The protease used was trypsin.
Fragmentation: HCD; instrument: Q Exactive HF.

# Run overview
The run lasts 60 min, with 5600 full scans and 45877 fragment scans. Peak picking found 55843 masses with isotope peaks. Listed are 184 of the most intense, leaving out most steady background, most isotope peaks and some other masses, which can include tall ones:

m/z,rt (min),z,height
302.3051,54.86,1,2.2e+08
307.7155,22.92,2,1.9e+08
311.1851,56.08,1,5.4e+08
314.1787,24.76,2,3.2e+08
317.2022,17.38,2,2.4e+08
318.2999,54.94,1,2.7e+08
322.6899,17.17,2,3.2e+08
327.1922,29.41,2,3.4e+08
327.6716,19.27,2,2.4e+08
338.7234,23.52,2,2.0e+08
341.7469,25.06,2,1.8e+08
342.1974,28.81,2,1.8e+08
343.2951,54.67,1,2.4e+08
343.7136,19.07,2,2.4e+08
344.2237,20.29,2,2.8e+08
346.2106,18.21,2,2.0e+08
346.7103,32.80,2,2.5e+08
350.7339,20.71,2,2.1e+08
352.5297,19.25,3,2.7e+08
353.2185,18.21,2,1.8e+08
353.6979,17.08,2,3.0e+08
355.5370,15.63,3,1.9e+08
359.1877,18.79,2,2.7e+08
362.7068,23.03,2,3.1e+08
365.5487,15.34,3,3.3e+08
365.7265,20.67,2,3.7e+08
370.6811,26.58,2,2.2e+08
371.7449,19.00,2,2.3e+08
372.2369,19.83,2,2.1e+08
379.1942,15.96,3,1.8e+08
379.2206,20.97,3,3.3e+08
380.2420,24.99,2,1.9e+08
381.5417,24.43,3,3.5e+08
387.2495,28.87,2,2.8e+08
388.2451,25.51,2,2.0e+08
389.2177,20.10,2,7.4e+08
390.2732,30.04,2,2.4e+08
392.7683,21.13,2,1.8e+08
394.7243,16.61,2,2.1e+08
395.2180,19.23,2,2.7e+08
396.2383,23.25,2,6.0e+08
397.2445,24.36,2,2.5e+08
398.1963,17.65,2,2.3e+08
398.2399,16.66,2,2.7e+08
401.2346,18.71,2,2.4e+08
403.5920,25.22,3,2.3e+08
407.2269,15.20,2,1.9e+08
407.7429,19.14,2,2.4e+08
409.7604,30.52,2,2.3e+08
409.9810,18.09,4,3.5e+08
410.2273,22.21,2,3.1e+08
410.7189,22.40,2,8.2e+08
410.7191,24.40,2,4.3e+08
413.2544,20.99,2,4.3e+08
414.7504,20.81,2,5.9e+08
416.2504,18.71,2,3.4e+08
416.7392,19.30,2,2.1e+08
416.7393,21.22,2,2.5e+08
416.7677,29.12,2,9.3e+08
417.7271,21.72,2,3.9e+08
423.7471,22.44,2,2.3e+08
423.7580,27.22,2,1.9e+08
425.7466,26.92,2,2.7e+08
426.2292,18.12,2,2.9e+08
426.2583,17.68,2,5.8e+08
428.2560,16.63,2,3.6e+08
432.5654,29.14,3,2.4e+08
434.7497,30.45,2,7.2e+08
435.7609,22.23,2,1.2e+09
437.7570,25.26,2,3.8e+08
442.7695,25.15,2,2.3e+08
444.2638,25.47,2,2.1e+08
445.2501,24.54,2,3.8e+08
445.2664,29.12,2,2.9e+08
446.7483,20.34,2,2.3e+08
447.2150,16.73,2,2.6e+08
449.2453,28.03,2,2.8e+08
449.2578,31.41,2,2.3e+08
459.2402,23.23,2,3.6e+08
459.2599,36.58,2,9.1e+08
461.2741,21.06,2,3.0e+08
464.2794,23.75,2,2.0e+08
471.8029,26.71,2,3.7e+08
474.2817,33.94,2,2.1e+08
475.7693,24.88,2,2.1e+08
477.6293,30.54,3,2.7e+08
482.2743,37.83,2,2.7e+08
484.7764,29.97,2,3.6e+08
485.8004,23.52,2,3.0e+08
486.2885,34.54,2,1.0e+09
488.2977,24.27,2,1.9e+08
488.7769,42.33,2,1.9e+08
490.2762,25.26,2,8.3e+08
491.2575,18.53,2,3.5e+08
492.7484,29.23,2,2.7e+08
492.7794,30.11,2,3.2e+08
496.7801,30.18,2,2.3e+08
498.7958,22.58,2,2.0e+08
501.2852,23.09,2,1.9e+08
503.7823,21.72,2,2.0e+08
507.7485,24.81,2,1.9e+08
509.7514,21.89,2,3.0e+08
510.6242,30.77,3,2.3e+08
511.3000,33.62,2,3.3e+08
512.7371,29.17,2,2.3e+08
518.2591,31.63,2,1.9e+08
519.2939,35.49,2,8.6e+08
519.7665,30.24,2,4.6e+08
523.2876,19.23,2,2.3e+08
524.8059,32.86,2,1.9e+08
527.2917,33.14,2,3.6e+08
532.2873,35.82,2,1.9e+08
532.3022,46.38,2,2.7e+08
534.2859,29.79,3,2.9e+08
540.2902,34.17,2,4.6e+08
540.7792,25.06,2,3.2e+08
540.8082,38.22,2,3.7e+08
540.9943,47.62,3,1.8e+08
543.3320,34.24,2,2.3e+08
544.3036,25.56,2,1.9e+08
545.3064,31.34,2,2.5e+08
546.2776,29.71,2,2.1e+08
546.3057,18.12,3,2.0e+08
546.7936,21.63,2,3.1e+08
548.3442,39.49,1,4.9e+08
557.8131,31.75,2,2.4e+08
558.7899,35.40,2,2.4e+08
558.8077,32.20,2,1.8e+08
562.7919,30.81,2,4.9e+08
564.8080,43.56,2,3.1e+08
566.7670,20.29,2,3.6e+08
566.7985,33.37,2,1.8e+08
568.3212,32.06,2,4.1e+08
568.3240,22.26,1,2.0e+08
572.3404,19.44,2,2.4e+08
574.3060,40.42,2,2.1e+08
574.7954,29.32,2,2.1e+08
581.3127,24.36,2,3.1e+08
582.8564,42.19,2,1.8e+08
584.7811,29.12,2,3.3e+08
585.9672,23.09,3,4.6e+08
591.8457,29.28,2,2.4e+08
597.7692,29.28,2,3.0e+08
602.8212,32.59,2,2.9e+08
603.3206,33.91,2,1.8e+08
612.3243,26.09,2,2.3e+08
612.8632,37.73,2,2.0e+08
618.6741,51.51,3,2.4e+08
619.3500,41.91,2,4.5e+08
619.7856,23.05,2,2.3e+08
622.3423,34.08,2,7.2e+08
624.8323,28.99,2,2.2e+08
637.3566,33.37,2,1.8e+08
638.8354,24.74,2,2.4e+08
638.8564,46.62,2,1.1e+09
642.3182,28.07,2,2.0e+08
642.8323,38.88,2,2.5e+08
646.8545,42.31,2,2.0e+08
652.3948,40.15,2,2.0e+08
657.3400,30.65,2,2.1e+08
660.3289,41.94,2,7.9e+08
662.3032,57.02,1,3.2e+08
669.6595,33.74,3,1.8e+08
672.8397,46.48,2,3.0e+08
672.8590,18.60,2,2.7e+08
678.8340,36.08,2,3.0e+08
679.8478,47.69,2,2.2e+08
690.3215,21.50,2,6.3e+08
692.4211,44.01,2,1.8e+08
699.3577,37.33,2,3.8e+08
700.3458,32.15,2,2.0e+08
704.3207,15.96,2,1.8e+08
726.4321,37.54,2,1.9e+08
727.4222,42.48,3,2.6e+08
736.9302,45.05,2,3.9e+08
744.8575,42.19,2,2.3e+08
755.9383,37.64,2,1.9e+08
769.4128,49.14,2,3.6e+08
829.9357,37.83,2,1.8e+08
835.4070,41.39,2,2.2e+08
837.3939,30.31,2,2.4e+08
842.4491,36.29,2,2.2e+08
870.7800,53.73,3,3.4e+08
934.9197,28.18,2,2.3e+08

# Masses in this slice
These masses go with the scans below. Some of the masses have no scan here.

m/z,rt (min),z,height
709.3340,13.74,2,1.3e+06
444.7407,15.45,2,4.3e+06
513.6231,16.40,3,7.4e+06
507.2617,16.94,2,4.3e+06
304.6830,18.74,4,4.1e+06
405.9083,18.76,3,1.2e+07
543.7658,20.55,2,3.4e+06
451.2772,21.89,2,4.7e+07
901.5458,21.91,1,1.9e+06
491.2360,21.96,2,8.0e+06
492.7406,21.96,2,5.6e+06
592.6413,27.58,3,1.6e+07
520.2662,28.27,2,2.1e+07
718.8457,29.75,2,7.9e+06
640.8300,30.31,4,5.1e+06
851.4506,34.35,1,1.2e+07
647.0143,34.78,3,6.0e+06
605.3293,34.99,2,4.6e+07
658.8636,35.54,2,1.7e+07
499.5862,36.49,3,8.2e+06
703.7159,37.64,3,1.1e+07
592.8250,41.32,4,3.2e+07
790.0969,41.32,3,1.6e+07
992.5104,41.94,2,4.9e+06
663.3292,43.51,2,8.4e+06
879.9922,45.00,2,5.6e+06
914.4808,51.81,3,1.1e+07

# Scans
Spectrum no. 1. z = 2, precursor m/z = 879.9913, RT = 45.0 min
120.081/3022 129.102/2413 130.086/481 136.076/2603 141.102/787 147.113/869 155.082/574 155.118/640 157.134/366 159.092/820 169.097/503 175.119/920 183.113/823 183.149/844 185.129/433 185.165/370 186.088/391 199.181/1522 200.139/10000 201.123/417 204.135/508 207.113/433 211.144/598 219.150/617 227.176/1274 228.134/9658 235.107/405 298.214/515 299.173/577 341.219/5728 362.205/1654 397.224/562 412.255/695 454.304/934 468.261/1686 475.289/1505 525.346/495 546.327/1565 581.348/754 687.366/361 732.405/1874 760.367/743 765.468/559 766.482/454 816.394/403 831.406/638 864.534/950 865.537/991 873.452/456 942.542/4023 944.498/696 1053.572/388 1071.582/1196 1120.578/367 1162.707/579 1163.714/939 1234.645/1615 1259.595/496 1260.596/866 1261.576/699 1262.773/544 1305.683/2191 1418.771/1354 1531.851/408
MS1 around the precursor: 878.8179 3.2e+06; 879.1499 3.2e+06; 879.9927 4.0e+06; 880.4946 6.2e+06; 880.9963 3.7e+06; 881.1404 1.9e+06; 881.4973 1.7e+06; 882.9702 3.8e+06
Assignments: [(147.113, "y1 +K"), (204.135, "y2 +G"), (362.205, "y4 +GT"), (475.289, "y5 +I"), (546.327, "y6 +A"), (732.405, "y7 +W"), (942.542, "y9 +PI"), (1071.582, "y10 +E"), (1234.645, "y11 +Y"), (1305.683, "y12 +A"), (1418.771, "y13 +I"), (341.219, "b4"), (454.304, "b5 +I"), (525.346, "b6 +A"), (129.102, "y1-H2O"), (130.086, "y1-NH3"), (1053.572, "y10-H2O"), (397.224, "PIW internal"), (468.261, "PIWA internal"), (581.348, "PIWAI internal"), (136.076, "imm Y"), (159.092, "imm W")]
Potential peptides:
1. AGLVIAYEPIWAIGTGK (0.65)
2. AGVLIAYEPIWAIGTGK (0.30)
The peaks leave doubt about the order of one residue pair.

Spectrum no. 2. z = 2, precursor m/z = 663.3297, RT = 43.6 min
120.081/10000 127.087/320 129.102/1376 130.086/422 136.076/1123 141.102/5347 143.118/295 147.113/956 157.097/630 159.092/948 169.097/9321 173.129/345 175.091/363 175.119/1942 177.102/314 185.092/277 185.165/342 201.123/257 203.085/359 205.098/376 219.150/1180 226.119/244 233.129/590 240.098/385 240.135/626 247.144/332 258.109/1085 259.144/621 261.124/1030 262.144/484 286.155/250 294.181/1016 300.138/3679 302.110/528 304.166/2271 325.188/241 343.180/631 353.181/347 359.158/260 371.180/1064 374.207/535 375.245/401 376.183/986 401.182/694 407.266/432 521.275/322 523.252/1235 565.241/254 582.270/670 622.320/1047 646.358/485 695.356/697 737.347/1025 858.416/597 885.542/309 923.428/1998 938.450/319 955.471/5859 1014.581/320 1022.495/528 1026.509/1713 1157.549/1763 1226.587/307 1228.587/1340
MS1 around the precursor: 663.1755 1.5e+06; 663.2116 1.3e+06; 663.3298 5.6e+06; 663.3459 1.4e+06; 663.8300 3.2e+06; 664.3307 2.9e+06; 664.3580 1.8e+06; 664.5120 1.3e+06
Assignments: [(175.119, "y1 +R"), (582.270, "y4 +FME"), (695.356, "y5 +I"), (858.416, "y6 +Y"), (955.471, "y7 +P"), (1026.509, "y8 +A"), (1157.549, "y9 +M"), (1228.587, "y10 +A"), (169.097, "b2 +PA"), (300.138, "b3 +M"), (286.155, "y2-H2O"), (565.241, "y4-NH3"), (938.450, "y7-NH3"), (141.102, "a2"), (175.091, "AM-CO internal"), (203.085, "AM internal"), (233.129, "PY-CO internal"), (261.124, "PY internal"), (374.207, "PYI internal"), (521.275, "PYIF internal"), (120.081, "imm F"), (136.076, "imm Y")]
Potential peptides:
1. PAMAPYIFMER (0.90)

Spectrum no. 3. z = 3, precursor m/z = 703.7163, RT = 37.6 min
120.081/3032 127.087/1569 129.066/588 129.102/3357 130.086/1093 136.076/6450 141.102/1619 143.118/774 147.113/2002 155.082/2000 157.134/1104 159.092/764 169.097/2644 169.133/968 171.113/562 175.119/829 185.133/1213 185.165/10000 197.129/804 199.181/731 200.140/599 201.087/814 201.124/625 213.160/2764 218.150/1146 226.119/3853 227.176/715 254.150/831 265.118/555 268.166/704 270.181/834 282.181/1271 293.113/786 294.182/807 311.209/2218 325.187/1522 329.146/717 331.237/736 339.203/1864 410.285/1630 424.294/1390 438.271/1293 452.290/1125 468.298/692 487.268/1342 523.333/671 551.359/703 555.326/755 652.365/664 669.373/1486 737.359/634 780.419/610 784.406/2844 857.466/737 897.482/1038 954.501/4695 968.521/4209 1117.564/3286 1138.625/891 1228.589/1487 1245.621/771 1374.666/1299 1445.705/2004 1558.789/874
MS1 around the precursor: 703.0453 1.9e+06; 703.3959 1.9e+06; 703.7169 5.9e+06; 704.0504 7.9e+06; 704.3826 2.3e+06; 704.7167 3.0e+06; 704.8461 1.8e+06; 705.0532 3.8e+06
Assignments: [(147.113, "y1 +K"), (218.150, "y2 +A"), (331.237, "y3 +L"), (468.298, "y4 +H"), (555.326, "y5 +S"), (669.373, "y6 +N"), (897.482, "y8 +LD"), (954.501, "y9 +G"), (1117.564, "y10 +Y"), (1245.621, "y11 +Q"), (1374.666, "y12 +E"), (1445.705, "y13 +A"), (1558.789, "y14 +L"), (213.160, "b2 +LV"), (270.181, "b3 +G"), (438.271, "b5 +PA"), (551.359, "b6 +L"), (129.102, "y1-H2O"), (130.086, "y1-NH3"), (200.140, "y2-H2O"), (201.124, "y2-NH3"), (1228.589, "y11-NH3"), (1138.625, "b11-NH3"), (185.165, "a2"), (127.087, "GP-CO internal"), (141.102, "PA-CO internal"), (143.118, "GL-CO internal"), (155.082, "GP internal"), (169.097, "PA internal"), (171.113, "GL internal"), (199.181, "LL-CO internal"), (201.087, "AE internal"), (226.119, "GPA internal"), (227.176, "LL internal"), (254.150, "VGP internal"), (282.181, "PAL internal"), (325.187, "VGPA internal"), (329.146, "AEQ internal"), (339.203, "GPAL internal"), (136.076, "imm Y")]
Potential peptides:
1. LVGPALLAEQYGLDNSHLAK (0.99)

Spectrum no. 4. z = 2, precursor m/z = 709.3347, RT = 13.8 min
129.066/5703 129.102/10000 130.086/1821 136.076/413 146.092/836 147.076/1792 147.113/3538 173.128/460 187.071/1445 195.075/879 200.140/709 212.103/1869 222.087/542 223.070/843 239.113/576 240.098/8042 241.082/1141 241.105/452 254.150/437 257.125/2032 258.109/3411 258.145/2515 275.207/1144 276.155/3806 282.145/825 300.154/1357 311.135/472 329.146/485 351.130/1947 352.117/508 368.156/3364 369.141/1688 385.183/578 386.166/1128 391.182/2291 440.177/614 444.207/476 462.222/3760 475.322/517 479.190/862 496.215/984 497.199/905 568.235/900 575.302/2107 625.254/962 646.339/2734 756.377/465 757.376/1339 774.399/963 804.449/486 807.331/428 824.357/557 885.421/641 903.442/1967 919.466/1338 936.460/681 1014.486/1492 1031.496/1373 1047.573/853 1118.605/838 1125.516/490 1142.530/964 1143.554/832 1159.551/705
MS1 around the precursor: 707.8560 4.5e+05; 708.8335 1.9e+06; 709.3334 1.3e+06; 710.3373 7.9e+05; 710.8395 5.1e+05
Assignments: [(147.113, "y1 +K"), (276.155, "y2 +E"), (391.182, "y3 +D"), (462.222, "y4 +A"), (575.302, "y5 +L"), (646.339, "y6 +A"), (774.399, "y7 +Q"), (903.442, "y8 +E"), (1031.496, "y9 +Q"), (1159.551, "y10 +Q"), (258.109, "b2 +EQ"), (386.166, "b3 +Q"), (129.102, "y1-H2O"), (130.086, "y1-NH3"), (258.145, "y2-H2O"), (444.207, "y4-H2O"), (757.376, "y7-NH3"), (885.421, "y8-H2O"), (1142.530, "y10-NH3"), (240.098, "b2-H2O"), (241.082, "b2-NH3"), (368.156, "b3-H2O"), (369.141, "b3-NH3"), (496.215, "b4-H2O"), (497.199, "b4-NH3"), (625.254, "b5-H2O"), (824.357, "b7-H2O"), (187.071, "AD internal"), (257.125, "QQ internal"), (300.154, "LAD internal"), (311.135, "EQA-H2O internal"), (329.146, "EQA internal"), (385.183, "QQQ internal")]
Potential peptides:
1. EQQQEQALADEK with an M+1 precursor (0.99)

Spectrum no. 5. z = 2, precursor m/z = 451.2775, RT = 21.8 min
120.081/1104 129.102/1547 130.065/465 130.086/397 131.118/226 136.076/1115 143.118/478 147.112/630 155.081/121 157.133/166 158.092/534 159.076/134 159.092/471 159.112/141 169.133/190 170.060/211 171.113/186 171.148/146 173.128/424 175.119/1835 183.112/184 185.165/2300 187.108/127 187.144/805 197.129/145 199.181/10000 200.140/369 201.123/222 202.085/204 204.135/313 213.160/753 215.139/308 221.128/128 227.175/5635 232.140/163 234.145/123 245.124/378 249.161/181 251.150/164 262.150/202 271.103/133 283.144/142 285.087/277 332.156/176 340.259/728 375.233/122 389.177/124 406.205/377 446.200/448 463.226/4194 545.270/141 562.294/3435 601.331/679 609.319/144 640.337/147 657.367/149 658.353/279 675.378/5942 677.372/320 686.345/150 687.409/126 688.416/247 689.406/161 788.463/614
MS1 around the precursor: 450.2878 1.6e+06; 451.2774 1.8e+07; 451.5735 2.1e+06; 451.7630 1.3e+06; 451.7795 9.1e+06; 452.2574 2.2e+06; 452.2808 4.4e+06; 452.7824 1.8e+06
Assignments: [(175.119, "y1 +R"), (262.150, "y2 +S"), (406.205, "y4 +GS"), (463.226, "y5 +G"), (562.294, "y6 +V"), (675.378, "y7 +L"), (788.463, "y8 +I"), (227.175, "b2 +II"), (340.259, "b3 +L"), (158.092, "y1-NH3"), (245.124, "y2-NH3"), (332.156, "y3-NH3"), (389.177, "y4-NH3"), (446.200, "y5-NH3"), (545.270, "y6-NH3"), (657.367, "y7-H2O"), (658.353, "y7-NH3"), (199.181, "a2"), (185.165, "LV-CO internal"), (213.160, "LV internal")]
Potential peptides:
1. IILVGGSSR (0.99)

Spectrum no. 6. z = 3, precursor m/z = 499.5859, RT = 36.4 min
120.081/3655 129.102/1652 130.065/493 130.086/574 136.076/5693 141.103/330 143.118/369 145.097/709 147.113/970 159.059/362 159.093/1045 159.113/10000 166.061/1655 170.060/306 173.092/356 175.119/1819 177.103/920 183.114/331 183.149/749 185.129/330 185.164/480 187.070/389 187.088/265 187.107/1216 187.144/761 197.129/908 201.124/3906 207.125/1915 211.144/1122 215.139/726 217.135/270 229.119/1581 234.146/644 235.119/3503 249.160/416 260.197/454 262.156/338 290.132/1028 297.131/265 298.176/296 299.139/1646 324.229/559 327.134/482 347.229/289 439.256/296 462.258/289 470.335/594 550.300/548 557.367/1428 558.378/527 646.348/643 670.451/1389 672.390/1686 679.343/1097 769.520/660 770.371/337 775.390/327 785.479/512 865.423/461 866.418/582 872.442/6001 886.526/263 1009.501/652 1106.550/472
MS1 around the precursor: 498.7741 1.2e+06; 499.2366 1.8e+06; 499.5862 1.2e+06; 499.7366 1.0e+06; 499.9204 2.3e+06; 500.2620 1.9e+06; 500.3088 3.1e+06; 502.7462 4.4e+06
Assignments: [(175.119, "y1 +R"), (646.348, "y4 +WVW"), (775.390, "y5 +E"), (872.442, "y6 +P"), (1009.501, "y7 +H"), (1106.550, "y8 +P"), (187.107, "b2 +SV"), (159.113, "a2"), (120.081, "imm F"), (159.093, "imm W")]
Potential peptides:
1. SVGFPHPEWVWR (0.99)

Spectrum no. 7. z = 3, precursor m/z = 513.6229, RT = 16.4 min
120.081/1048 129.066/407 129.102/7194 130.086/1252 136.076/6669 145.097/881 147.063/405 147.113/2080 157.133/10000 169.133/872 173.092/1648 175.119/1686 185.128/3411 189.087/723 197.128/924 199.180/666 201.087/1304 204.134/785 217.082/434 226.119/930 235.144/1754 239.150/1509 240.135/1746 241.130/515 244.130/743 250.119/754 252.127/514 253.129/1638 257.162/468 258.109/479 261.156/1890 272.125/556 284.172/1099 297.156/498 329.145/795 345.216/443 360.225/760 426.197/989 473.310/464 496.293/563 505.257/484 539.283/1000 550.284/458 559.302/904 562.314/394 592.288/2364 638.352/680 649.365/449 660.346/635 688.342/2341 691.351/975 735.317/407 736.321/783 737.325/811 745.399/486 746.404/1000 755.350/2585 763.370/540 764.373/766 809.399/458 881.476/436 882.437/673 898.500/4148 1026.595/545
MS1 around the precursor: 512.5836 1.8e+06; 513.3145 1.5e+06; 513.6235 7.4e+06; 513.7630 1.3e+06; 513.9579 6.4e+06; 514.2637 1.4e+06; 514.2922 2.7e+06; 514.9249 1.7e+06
Assignments: none
Potential peptides: none found

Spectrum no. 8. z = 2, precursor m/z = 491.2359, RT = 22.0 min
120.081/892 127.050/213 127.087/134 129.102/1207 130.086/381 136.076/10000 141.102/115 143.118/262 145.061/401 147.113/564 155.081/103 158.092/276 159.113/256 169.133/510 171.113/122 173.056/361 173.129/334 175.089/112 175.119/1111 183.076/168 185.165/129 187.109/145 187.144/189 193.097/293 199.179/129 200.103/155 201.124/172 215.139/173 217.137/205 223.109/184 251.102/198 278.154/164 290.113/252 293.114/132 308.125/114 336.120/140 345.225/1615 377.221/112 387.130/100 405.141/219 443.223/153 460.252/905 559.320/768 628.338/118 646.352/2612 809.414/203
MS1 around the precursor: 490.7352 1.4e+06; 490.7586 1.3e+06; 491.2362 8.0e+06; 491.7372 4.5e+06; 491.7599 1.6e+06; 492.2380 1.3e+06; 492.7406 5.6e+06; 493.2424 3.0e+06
Assignments: [(175.119, "y1 +R"), (345.225, "y3 +GL"), (460.252, "y4 +D"), (559.320, "y5 +V"), (646.352, "y6 +S"), (809.414, "y7 +Y"), (173.056, "b2 +DG"), (336.120, "b3 +Y"), (158.092, "y1-NH3"), (443.223, "y4-NH3"), (628.338, "y6-H2O"), (405.141, "b4-H2O"), (145.061, "a2"), (308.125, "a3"), (143.118, "GL-CO internal"), (159.113, "SV-CO internal"), (171.113, "GL internal"), (187.109, "SV internal"), (223.109, "YS-CO internal"), (251.102, "YS internal"), (136.076, "imm Y")]
Potential peptides:
1. DGYSVDGLR (0.99)

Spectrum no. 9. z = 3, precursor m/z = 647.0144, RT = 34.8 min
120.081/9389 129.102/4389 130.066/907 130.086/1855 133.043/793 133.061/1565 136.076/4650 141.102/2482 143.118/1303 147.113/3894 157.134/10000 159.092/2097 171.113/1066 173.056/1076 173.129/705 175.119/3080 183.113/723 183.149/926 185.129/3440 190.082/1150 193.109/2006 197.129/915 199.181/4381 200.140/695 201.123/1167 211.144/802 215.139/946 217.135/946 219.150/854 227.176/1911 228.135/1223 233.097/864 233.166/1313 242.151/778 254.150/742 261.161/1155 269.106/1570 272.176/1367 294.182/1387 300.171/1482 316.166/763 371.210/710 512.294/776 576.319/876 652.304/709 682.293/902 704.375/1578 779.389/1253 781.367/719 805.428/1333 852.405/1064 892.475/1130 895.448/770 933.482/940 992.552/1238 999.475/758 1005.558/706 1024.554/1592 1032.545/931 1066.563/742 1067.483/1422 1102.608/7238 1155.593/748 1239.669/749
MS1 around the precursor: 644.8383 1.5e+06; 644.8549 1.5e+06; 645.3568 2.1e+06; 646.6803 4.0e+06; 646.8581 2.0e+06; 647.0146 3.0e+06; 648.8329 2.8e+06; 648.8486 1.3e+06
Assignments: [(175.119, "y1 +R"), (779.389, "y6"), (892.475, "y7 +L"), (1005.558, "y8 +L"), (1102.608, "y9 +P"), (1239.669, "y10 +H"), (185.129, "b2 +AI"), (933.482, "b9"), (316.166, "y5-NH3^2"), (157.134, "a2"), (120.081, "imm F")]
Potential peptides:
1. AIIDQGTHPLLMQTPFR with an M+1 precursor (0.90)

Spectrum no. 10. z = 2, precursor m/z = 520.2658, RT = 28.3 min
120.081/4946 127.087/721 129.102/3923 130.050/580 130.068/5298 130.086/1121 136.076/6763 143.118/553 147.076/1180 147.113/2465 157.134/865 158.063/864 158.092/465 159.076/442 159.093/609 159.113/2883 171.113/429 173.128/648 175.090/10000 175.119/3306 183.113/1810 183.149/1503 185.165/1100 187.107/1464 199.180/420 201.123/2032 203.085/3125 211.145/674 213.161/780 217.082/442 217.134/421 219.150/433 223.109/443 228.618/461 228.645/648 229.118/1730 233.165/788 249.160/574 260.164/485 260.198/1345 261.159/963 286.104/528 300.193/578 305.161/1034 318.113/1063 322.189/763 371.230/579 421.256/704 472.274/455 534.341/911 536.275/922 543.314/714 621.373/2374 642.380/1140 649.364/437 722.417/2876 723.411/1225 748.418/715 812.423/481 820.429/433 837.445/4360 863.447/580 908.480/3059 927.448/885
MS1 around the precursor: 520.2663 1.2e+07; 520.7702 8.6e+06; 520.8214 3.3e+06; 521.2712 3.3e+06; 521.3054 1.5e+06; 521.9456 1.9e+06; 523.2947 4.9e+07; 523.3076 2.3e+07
Assignments: [(175.119, "y1 +R"), (322.189, "y2 +F"), (421.256, "y3 +V"), (534.341, "y4 +L"), (621.373, "y5 +S"), (722.417, "y6 +T"), (837.445, "y7 +D"), (908.480, "y8 +A"), (203.085, "b2 +MA"), (318.113, "b3 +D"), (158.092, "y1-NH3"), (305.161, "y2-NH3"), (820.429, "y7-NH3"), (175.090, "a2"), (173.128, "SL-CO internal"), (183.113, "SL-H2O internal"), (185.165, "LV-CO internal"), (201.123, "SL internal"), (213.161, "LV internal"), (217.082, "DT internal"), (300.193, "SLV internal"), (120.081, "imm F")]
Potential peptides:
1. MADTSLVFR (0.99)

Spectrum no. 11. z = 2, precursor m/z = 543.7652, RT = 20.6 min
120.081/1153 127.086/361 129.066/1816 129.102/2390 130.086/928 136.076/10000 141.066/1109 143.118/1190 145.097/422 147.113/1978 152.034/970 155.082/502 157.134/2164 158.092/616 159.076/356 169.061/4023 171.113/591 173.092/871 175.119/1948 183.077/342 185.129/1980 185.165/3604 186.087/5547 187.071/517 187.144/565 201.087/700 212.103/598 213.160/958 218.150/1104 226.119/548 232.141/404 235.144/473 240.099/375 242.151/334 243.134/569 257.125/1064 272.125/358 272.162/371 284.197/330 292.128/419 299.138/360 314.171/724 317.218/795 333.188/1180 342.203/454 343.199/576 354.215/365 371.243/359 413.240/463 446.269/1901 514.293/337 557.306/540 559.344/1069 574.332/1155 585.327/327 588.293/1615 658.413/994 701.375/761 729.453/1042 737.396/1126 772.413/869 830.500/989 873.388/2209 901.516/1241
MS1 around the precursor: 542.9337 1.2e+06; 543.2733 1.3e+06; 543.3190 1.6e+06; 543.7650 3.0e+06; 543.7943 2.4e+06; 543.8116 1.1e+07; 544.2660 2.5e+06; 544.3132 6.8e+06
Assignments: [(175.119, "y1 +R"), (232.141, "y2 +G"), (333.188, "y3 +T"), (446.269, "y4 +I"), (574.332, "y5 +Q"), (737.396, "y6 +Y"), (187.071, "b2 +EG"), (158.092, "y1-NH3"), (557.306, "y5-NH3"), (169.061, "b2-H2O"), (159.076, "a2"), (272.162, "ITG internal"), (343.199, "QIT internal"), (136.076, "imm Y")]
Potential peptides:
1. EGYYQITGR (0.95)
2. EGYYQLTGR (0.05)
The I/L forms fit the peaks equally well.

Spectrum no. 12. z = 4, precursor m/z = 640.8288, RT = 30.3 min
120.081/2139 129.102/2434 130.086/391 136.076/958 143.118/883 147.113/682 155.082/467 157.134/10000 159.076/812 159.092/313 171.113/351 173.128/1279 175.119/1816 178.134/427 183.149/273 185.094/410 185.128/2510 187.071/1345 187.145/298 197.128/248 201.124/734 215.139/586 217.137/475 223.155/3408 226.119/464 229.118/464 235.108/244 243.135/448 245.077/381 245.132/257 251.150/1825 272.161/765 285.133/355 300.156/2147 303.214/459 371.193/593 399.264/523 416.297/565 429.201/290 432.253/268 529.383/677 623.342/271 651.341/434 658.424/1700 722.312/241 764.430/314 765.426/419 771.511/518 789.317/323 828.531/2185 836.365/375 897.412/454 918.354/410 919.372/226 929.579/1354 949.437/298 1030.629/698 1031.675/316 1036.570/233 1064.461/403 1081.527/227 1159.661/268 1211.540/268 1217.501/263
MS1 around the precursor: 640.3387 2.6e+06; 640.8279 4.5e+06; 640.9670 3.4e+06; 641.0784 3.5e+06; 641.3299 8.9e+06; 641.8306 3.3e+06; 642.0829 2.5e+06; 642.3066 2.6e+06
Assignments: [(175.119, "y1 +R"), (303.214, "y2 +K"), (416.297, "y3 +I"), (529.383, "y4 +I"), (658.424, "y5 +E"), (771.511, "y6 +I"), (828.531, "y7 +G"), (929.579, "y8 +T"), (1030.629, "y9 +T"), (1159.661, "y10 +E"), (185.128, "b2 +AI"), (300.156, "b3 +D"), (371.193, "b4 +A"), (157.134, "a2"), (272.161, "a3"), (143.118, "GI-CO internal"), (159.076, "TG internal"), (171.113, "GI internal"), (187.071, "DA internal"), (201.124, "ID-CO internal"), (215.139, "LE-CO internal"), (229.118, "ID internal"), (243.135, "LE internal"), (245.077, "DE internal"), (429.201, "DALE internal")]
Potential peptides:
1. AIDALEGMKGDNADETTGIEIIKR (0.99)

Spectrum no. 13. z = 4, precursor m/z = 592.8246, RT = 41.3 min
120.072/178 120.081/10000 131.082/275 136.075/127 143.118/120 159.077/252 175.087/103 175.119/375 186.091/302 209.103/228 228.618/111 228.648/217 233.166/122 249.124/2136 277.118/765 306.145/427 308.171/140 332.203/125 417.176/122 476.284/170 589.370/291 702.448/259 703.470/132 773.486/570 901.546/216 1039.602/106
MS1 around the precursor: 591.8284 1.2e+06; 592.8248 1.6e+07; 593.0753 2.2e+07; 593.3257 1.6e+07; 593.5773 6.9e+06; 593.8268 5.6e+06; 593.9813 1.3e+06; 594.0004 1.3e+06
Assignments: [(175.119, "y1 +R"), (476.284, "y4 +STI"), (589.370, "y5 +L"), (702.448, "y6 +L"), (773.486, "y7 +A"), (901.546, "y8 +Q"), (277.118, "b2 +FE"), (417.176, "b4-H2O"), (249.124, "a2"), (131.082, "SA-CO internal"), (159.077, "SA internal"), (209.103, "AH internal"), (306.145, "SAF internal"), (308.171, "AHV internal"), (120.081, "imm F")]
Potential peptides:
1. FESAFLAHVLSQHQALLSTIR (0.90)

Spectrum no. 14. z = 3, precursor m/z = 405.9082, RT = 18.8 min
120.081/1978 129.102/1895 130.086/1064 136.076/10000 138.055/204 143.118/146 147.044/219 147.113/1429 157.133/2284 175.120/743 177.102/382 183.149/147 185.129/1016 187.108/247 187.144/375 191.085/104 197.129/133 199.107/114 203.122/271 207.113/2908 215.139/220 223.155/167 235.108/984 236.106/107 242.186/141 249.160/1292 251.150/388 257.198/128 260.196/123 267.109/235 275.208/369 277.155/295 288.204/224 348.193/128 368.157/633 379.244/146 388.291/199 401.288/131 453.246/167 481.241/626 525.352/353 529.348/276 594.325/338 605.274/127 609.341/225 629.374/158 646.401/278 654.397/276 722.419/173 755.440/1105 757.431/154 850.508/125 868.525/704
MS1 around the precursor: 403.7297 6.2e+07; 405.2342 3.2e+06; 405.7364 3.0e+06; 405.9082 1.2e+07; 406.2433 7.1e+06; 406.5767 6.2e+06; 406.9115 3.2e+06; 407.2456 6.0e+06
Assignments: [(147.113, "y1 +K"), (275.208, "y2 +K"), (388.291, "y3 +L"), (525.352, "y4 +H"), (654.397, "y5 +E"), (755.440, "y6 +T"), (868.525, "y7 +L"), (185.129, "b2 +IA"), (348.193, "b3 +Y"), (129.102, "y1-H2O"), (130.086, "y1-NH3"), (257.198, "y2-H2O"), (850.508, "y7-H2O"), (157.133, "a2"), (187.144, "LT-CO internal"), (197.129, "LT-H2O internal"), (207.113, "AY-CO internal"), (215.139, "LT internal"), (223.155, "HL-CO internal"), (235.108, "AY internal"), (242.186, "LK internal"), (249.160, "YL-CO internal"), (251.150, "HL internal"), (267.109, "EH internal"), (277.155, "YL internal"), (368.157, "TEH internal"), (379.244, "HLK internal"), (481.241, "LTEH internal"), (136.076, "imm Y")]
Potential peptides:
1. IAYLTEHLKK (0.99)

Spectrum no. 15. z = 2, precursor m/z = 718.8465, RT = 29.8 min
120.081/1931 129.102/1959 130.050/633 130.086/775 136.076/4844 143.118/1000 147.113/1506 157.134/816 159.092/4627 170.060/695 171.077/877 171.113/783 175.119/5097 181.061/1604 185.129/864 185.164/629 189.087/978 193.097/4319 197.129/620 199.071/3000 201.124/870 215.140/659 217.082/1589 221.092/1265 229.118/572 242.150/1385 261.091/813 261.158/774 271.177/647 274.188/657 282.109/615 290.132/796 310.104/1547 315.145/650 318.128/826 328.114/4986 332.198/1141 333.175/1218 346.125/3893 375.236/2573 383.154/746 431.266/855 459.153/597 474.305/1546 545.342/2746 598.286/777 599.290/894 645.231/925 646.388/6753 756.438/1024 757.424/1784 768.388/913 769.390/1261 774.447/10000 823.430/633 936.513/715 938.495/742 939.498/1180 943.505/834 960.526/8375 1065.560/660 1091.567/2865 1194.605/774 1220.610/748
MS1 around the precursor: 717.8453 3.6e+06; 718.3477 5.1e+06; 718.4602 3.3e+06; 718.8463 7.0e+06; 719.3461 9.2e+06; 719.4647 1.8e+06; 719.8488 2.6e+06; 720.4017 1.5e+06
Assignments: [(175.119, "y1 +R"), (274.188, "y2 +V"), (375.236, "y3 +T"), (474.305, "y4 +V"), (545.342, "y5 +A"), (646.388, "y6 +T"), (774.447, "y7 +Q"), (960.526, "y8 +W"), (1091.567, "y9 +M"), (1220.610, "y10 +E"), (217.082, "b2 +ES"), (346.125, "b3 +E"), (756.438, "y7-H2O"), (757.424, "y7-NH3"), (943.505, "y8-NH3"), (199.071, "b2-H2O"), (328.114, "b3-H2O"), (459.153, "b4-H2O"), (645.231, "b5-H2O"), (189.087, "a2"), (318.128, "a3"), (143.118, "AV-CO internal"), (171.113, "AV internal"), (201.124, "VT internal"), (261.091, "EM internal"), (315.145, "WQ internal"), (159.092, "imm W")]
Potential peptides:
1. ESEMWQTAVTVR (0.99)

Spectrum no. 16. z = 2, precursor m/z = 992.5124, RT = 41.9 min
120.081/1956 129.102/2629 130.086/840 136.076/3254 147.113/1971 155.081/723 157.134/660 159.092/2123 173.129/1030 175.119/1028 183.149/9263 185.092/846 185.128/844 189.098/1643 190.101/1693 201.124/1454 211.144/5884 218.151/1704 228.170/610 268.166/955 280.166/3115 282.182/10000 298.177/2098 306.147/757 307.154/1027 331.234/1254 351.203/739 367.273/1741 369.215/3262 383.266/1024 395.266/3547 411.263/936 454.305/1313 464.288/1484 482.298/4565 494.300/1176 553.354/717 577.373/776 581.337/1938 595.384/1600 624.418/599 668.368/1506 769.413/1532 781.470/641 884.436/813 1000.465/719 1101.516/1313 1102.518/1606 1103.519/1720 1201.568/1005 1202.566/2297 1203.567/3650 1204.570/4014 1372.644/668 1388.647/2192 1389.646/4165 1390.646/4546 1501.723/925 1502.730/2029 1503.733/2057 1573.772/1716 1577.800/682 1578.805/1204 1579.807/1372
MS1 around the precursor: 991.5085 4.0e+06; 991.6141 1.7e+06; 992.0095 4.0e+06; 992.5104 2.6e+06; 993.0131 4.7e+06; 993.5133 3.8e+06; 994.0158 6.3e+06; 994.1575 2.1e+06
Assignments: [(147.113, "y1 +K"), (218.151, "y2 +A"), (331.234, "y3 +L"), (494.300, "y4 +Y"), (581.337, "y5 +S"), (668.368, "y6 +S"), (769.413, "y7 +T"), (884.436, "y8 +D"), (1201.568, "y11 +TTD"), (201.124, "b2 +LS"), (298.177, "b3 +P"), (411.263, "b4 +I"), (482.298, "b5 +A"), (595.384, "b6 +L"), (781.470, "b7 +W"), (129.102, "y1-H2O"), (130.086, "y1-NH3"), (280.166, "b3-H2O"), (464.288, "b5-H2O"), (577.373, "b6-H2O"), (173.129, "a2"), (383.266, "a4"), (454.305, "a5"), (282.182, "PIA internal"), (369.215, "SPIA internal"), (395.266, "PIAL internal"), (136.076, "imm Y"), (159.092, "imm W"), (1202.566, "y11 iso1"), (1203.567, "y11 iso2"), (1204.570, "y11 iso3")]
Potential peptides:
1. LSPIALWTTDDTSSYLAK with an M+2 precursor (0.99)

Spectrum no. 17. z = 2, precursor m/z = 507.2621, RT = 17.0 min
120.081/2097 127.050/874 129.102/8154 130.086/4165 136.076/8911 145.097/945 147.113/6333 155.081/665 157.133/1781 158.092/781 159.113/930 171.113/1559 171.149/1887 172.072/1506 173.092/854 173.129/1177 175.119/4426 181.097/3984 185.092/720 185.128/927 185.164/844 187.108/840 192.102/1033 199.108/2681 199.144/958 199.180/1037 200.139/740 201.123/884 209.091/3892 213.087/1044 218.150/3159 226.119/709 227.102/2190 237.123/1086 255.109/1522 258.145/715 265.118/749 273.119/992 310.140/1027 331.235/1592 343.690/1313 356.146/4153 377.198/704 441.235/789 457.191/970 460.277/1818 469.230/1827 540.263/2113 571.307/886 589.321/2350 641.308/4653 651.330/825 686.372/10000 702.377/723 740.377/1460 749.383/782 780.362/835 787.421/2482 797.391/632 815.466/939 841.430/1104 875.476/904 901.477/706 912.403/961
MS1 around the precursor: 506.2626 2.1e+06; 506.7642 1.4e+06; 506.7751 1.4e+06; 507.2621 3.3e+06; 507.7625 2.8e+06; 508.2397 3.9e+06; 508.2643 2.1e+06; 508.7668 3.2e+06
Assignments: [(147.113, "y1 +K"), (218.150, "y2 +A"), (331.235, "y3 +I"), (460.277, "y4 +E"), (589.321, "y5 +E"), (686.372, "y6 +P"), (343.690, "y6^2"), (787.421, "y7 +T"), (227.102, "b2 +EP"), (129.102, "y1-H2O"), (130.086, "y1-NH3"), (200.139, "y2-H2O"), (201.123, "y2-NH3"), (571.307, "y5-H2O"), (209.091, "b2-H2O"), (310.140, "b3-H2O"), (199.108, "a2"), (356.146, "PEE internal"), (457.191, "TPEE internal"), (469.230, "PEEI internal"), (540.263, "PEEIA internal")]
Potential peptides:
1. EPTPEEIAK (0.99)

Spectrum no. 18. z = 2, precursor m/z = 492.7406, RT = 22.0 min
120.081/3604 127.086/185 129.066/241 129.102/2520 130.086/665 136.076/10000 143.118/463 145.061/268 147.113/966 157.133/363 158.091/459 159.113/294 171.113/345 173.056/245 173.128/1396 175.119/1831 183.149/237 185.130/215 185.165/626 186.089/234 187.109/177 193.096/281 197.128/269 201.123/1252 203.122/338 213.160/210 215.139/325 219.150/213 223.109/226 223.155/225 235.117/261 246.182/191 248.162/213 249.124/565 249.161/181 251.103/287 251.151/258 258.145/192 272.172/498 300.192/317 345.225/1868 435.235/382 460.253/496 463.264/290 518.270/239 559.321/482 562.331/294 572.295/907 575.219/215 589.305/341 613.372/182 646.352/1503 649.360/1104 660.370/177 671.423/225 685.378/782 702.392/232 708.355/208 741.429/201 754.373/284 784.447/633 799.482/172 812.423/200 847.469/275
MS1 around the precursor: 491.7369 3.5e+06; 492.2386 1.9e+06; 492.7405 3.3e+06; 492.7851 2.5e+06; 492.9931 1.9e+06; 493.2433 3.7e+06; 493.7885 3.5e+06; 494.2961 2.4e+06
Assignments: [(175.119, "y1 +R"), (345.225, "y3 +GL"), (460.253, "y4 +D"), (559.321, "y5 +V"), (646.352, "y6 +S"), (173.056, "b2 +DG"), (158.091, "y1-NH3"), (145.061, "a2"), (136.076, "imm Y")]
Potential peptides:
1. DGYSVDGLR with an M+3 precursor (0.99)

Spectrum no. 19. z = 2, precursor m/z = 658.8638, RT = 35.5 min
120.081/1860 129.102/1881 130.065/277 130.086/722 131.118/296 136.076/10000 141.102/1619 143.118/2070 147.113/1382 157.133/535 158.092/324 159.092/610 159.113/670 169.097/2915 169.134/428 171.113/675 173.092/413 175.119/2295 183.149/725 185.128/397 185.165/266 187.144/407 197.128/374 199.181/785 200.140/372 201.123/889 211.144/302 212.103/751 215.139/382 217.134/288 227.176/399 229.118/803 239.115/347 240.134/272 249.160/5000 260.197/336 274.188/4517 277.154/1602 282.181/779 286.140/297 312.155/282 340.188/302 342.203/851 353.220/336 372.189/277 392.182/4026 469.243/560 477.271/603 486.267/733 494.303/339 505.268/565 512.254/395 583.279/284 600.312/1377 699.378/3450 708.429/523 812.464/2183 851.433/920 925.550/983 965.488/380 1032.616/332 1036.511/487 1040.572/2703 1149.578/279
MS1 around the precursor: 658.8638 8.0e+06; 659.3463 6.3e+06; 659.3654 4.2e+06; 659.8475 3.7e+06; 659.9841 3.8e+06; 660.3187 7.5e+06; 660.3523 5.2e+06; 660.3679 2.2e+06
Assignments: [(175.119, "y1 +R"), (274.188, "y2 +V"), (486.267, "y4 +PD"), (600.312, "y5 +N"), (699.378, "y6 +V"), (812.464, "y7 +I"), (925.550, "y8 +L"), (1040.572, "y9 +D"), (277.154, "b2 +YL"), (392.182, "b3 +D"), (505.268, "b4 +L"), (158.092, "y1-NH3"), (372.189, "y3-NH3"), (469.243, "y4-NH3"), (583.279, "y5-NH3"), (249.160, "a2"), (477.271, "a4"), (199.181, "LI-CO internal"), (201.123, "LD-CO internal"), (212.103, "NP internal"), (227.176, "LI internal"), (229.118, "LD internal"), (312.155, "PDV internal"), (342.203, "LDL internal"), (136.076, "imm Y")]
Potential peptides:
1. YLDLIVNPDVR (0.99)

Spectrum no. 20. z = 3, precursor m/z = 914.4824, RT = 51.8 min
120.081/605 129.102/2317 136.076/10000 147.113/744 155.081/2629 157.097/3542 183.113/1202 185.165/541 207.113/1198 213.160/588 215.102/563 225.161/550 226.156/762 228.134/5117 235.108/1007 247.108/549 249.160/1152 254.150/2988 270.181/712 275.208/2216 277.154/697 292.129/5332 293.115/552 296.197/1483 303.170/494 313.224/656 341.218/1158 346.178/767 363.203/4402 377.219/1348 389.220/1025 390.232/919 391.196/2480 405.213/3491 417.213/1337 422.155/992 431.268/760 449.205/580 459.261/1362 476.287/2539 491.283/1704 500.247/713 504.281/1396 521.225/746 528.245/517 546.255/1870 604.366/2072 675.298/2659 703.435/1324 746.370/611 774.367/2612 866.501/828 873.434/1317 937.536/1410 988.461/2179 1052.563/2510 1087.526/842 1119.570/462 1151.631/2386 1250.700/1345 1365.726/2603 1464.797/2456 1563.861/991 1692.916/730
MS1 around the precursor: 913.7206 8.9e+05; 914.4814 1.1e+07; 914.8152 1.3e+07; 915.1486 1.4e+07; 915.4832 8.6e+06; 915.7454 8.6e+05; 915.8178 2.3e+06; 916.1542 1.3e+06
Assignments: [(147.113, "y1 +K"), (275.208, "y2 +K"), (390.232, "y3 +D"), (491.283, "y4 +T"), (604.366, "y5 +L"), (703.435, "y6 +V"), (866.501, "y7 +Y"), (937.536, "y8 +A"), (1052.563, "y9 +D"), (1151.631, "y10 +V"), (1250.700, "y11 +V"), (1365.726, "y12 +D"), (1464.797, "y13 +V"), (1563.861, "y14 +V"), (1692.916, "y15 +E"), (157.097, "b2 +VG"), (228.134, "b3 +A"), (391.196, "b4 +Y"), (504.281, "b5 +L"), (129.102, "a2"), (363.203, "a4"), (476.287, "a5"), (155.081, "PG internal"), (185.165, "VL-CO internal"), (207.113, "AY-CO internal"), (213.160, "VL internal"), (215.102, "VD internal"), (235.108, "AY internal"), (249.160, "YL-CO internal"), (254.150, "PGV internal"), (277.154, "YL internal"), (292.129, "GAY internal"), (293.115, "YE internal"), (405.213, "GAYL internal"), (417.213, "PGVY internal"), (422.155, "YEE internal"), (449.205, "GVYE internal"), (521.225, "VYEE internal"), (546.255, "PGVYE internal"), (675.298, "PGVYEE internal"), (136.076, "imm Y")]
Potential peptides:
1. VGAYLPGVYEEVVDVVDAYVLTDKK (0.99)

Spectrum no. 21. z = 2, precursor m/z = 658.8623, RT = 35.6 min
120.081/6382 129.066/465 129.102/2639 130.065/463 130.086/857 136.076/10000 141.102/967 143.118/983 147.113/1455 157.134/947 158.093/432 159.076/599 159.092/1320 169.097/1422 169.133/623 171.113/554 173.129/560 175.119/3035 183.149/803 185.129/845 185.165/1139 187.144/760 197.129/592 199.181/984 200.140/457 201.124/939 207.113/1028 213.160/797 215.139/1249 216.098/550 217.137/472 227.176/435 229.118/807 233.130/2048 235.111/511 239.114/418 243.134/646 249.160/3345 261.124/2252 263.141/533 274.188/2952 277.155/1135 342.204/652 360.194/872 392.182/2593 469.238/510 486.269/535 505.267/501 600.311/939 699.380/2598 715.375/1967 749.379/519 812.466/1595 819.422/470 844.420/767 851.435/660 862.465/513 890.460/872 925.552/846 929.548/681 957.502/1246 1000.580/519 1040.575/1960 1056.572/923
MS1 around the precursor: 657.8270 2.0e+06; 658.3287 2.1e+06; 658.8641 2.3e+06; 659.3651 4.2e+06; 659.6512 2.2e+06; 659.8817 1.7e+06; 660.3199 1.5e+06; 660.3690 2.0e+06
The same precursor as scan 19 and at about the same time. Shared peaks include that scan's y1, y2, y4, y5, y6, y7, y8 and y9.
Assignments: [(175.119, "y1 +R"), (274.188, "y2 +V"), (486.269, "y4 +PD"), (600.311, "y5 +N"), (699.380, "y6 +V"), (812.466, "y7 +I"), (925.552, "y8 +L"), (1040.575, "y9 +D"), (277.155, "b2 +YL"), (392.182, "b3 +D"), (505.267, "b4 +L"), (158.093, "y1-NH3"), (469.238, "y4-NH3"), (249.160, "a2"), (185.165, "IV-CO internal"), (199.181, "LI-CO internal"), (201.124, "LD-CO internal"), (213.160, "IV internal"), (227.176, "LI internal"), (229.118, "LD internal"), (342.204, "LDL internal"), (136.076, "imm Y")]
Potential peptides:
1. YLDLIVNPDVR (0.99)

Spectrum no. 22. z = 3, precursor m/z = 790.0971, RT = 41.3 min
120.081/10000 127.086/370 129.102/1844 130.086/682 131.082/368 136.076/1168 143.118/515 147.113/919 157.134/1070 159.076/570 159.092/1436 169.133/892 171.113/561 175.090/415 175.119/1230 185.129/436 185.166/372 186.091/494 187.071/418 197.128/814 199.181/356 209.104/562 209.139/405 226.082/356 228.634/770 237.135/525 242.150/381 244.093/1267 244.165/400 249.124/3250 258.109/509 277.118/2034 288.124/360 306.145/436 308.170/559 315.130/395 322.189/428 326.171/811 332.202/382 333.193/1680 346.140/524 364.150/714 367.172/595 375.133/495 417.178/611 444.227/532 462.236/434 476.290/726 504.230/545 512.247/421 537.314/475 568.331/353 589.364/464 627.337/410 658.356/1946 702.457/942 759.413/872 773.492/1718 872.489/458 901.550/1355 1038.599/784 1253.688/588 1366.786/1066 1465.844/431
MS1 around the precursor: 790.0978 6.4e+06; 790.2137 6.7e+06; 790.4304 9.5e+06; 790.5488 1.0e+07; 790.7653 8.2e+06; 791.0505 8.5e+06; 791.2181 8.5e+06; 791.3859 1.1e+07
Same neutral mass as scan 13, in a different charge state and at about the same time. Shared peaks include scan 13's b2, y1, y4, y5, y6, y7 and y8.
Assignments: [(175.119, "y1 +R"), (476.290, "y4 +STI"), (589.364, "y5 +L"), (702.457, "y6 +L"), (773.492, "y7 +A"), (901.550, "y8 +Q"), (1038.599, "y9 +H"), (1253.688, "y11 +SQ"), (1366.786, "y12 +L"), (1465.844, "y13 +V"), (277.118, "b2 +FE"), (364.150, "b3 +S"), (346.140, "b3-H2O"), (417.178, "b4-H2O"), (249.124, "a2"), (131.082, "SA-CO internal"), (157.134, "LA-CO internal"), (159.076, "SA internal"), (185.129, "LA internal"), (209.104, "AH internal"), (209.139, "HV-CO internal"), (237.135, "HV internal"), (306.145, "SAF internal"), (308.170, "AHV internal"), (322.189, "LAH internal"), (120.081, "imm F")]
Potential peptides:
1. FESAFLAHVLSQHQALLSTIR (0.99)

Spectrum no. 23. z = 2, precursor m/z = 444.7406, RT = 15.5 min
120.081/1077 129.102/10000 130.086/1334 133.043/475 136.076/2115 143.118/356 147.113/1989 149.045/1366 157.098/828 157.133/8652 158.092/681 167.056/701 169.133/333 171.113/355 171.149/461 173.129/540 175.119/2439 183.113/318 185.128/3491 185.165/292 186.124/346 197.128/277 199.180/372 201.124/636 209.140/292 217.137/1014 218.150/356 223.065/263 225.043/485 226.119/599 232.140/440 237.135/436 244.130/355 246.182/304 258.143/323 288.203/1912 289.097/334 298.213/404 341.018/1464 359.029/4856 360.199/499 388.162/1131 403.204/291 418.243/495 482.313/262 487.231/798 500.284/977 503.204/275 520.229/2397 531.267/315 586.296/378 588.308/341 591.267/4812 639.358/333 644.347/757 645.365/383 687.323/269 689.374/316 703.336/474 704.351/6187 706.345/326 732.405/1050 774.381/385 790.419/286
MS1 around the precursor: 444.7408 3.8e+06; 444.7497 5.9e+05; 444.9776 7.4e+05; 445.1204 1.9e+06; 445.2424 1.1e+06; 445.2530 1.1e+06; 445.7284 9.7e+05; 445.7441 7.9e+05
Assignments: [(175.119, "y1 +R"), (232.140, "y2 +G"), (360.199, "y3 +Q"), (520.229, "y4 +C[Carbamidomethyl]"), (591.267, "y5 +A"), (704.351, "y6 +L"), (185.128, "b2 +AI"), (298.213, "b3 +L"), (158.092, "y1-NH3"), (503.204, "y4-NH3"), (687.323, "y6-NH3"), (157.133, "a2"), (133.043, "imm C(cam)")]
Potential peptides:
1. AILAC[Carbamidomethyl]QGR (0.95)

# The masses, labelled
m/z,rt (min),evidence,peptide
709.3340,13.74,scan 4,EQQQEQALADEK with an M+1 precursor
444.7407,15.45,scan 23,AILAC[Carbamidomethyl]QGR
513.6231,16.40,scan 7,no label
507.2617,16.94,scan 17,EPTPEEIAK
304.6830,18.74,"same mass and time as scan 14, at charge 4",IAYLTEHLKK
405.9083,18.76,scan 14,IAYLTEHLKK
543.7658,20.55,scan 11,EGYYQITGR
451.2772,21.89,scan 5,IILVGGSSR
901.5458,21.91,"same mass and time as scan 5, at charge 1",IILVGGSSR
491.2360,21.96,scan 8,DGYSVDGLR
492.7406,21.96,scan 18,DGYSVDGLR with an M+3 precursor
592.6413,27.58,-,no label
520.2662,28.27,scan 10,MADTSLVFR
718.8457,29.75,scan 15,ESEMWQTAVTVR
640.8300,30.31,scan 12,AIDALEGMKGDNADETTGIEIIKR
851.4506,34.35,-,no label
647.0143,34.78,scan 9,AIIDQGTHPLLMQTPFR with an M+1 precursor
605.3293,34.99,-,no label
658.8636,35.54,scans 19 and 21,YLDLIVNPDVR
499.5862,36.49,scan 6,SVGFPHPEWVWR
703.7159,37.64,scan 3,LVGPALLAEQYGLDNSHLAK
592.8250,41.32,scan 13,FESAFLAHVLSQHQALLSTIR
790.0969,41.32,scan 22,FESAFLAHVLSQHQALLSTIR
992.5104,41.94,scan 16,LSPIALWTTDDTSSYLAK with an M+2 precursor
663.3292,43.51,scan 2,PAMAPYIFMER
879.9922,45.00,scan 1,AGLVIAYEPIWAIGTGK (uncertain)
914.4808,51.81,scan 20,VGAYLPGVYEEVVDVVDAYVLTDKK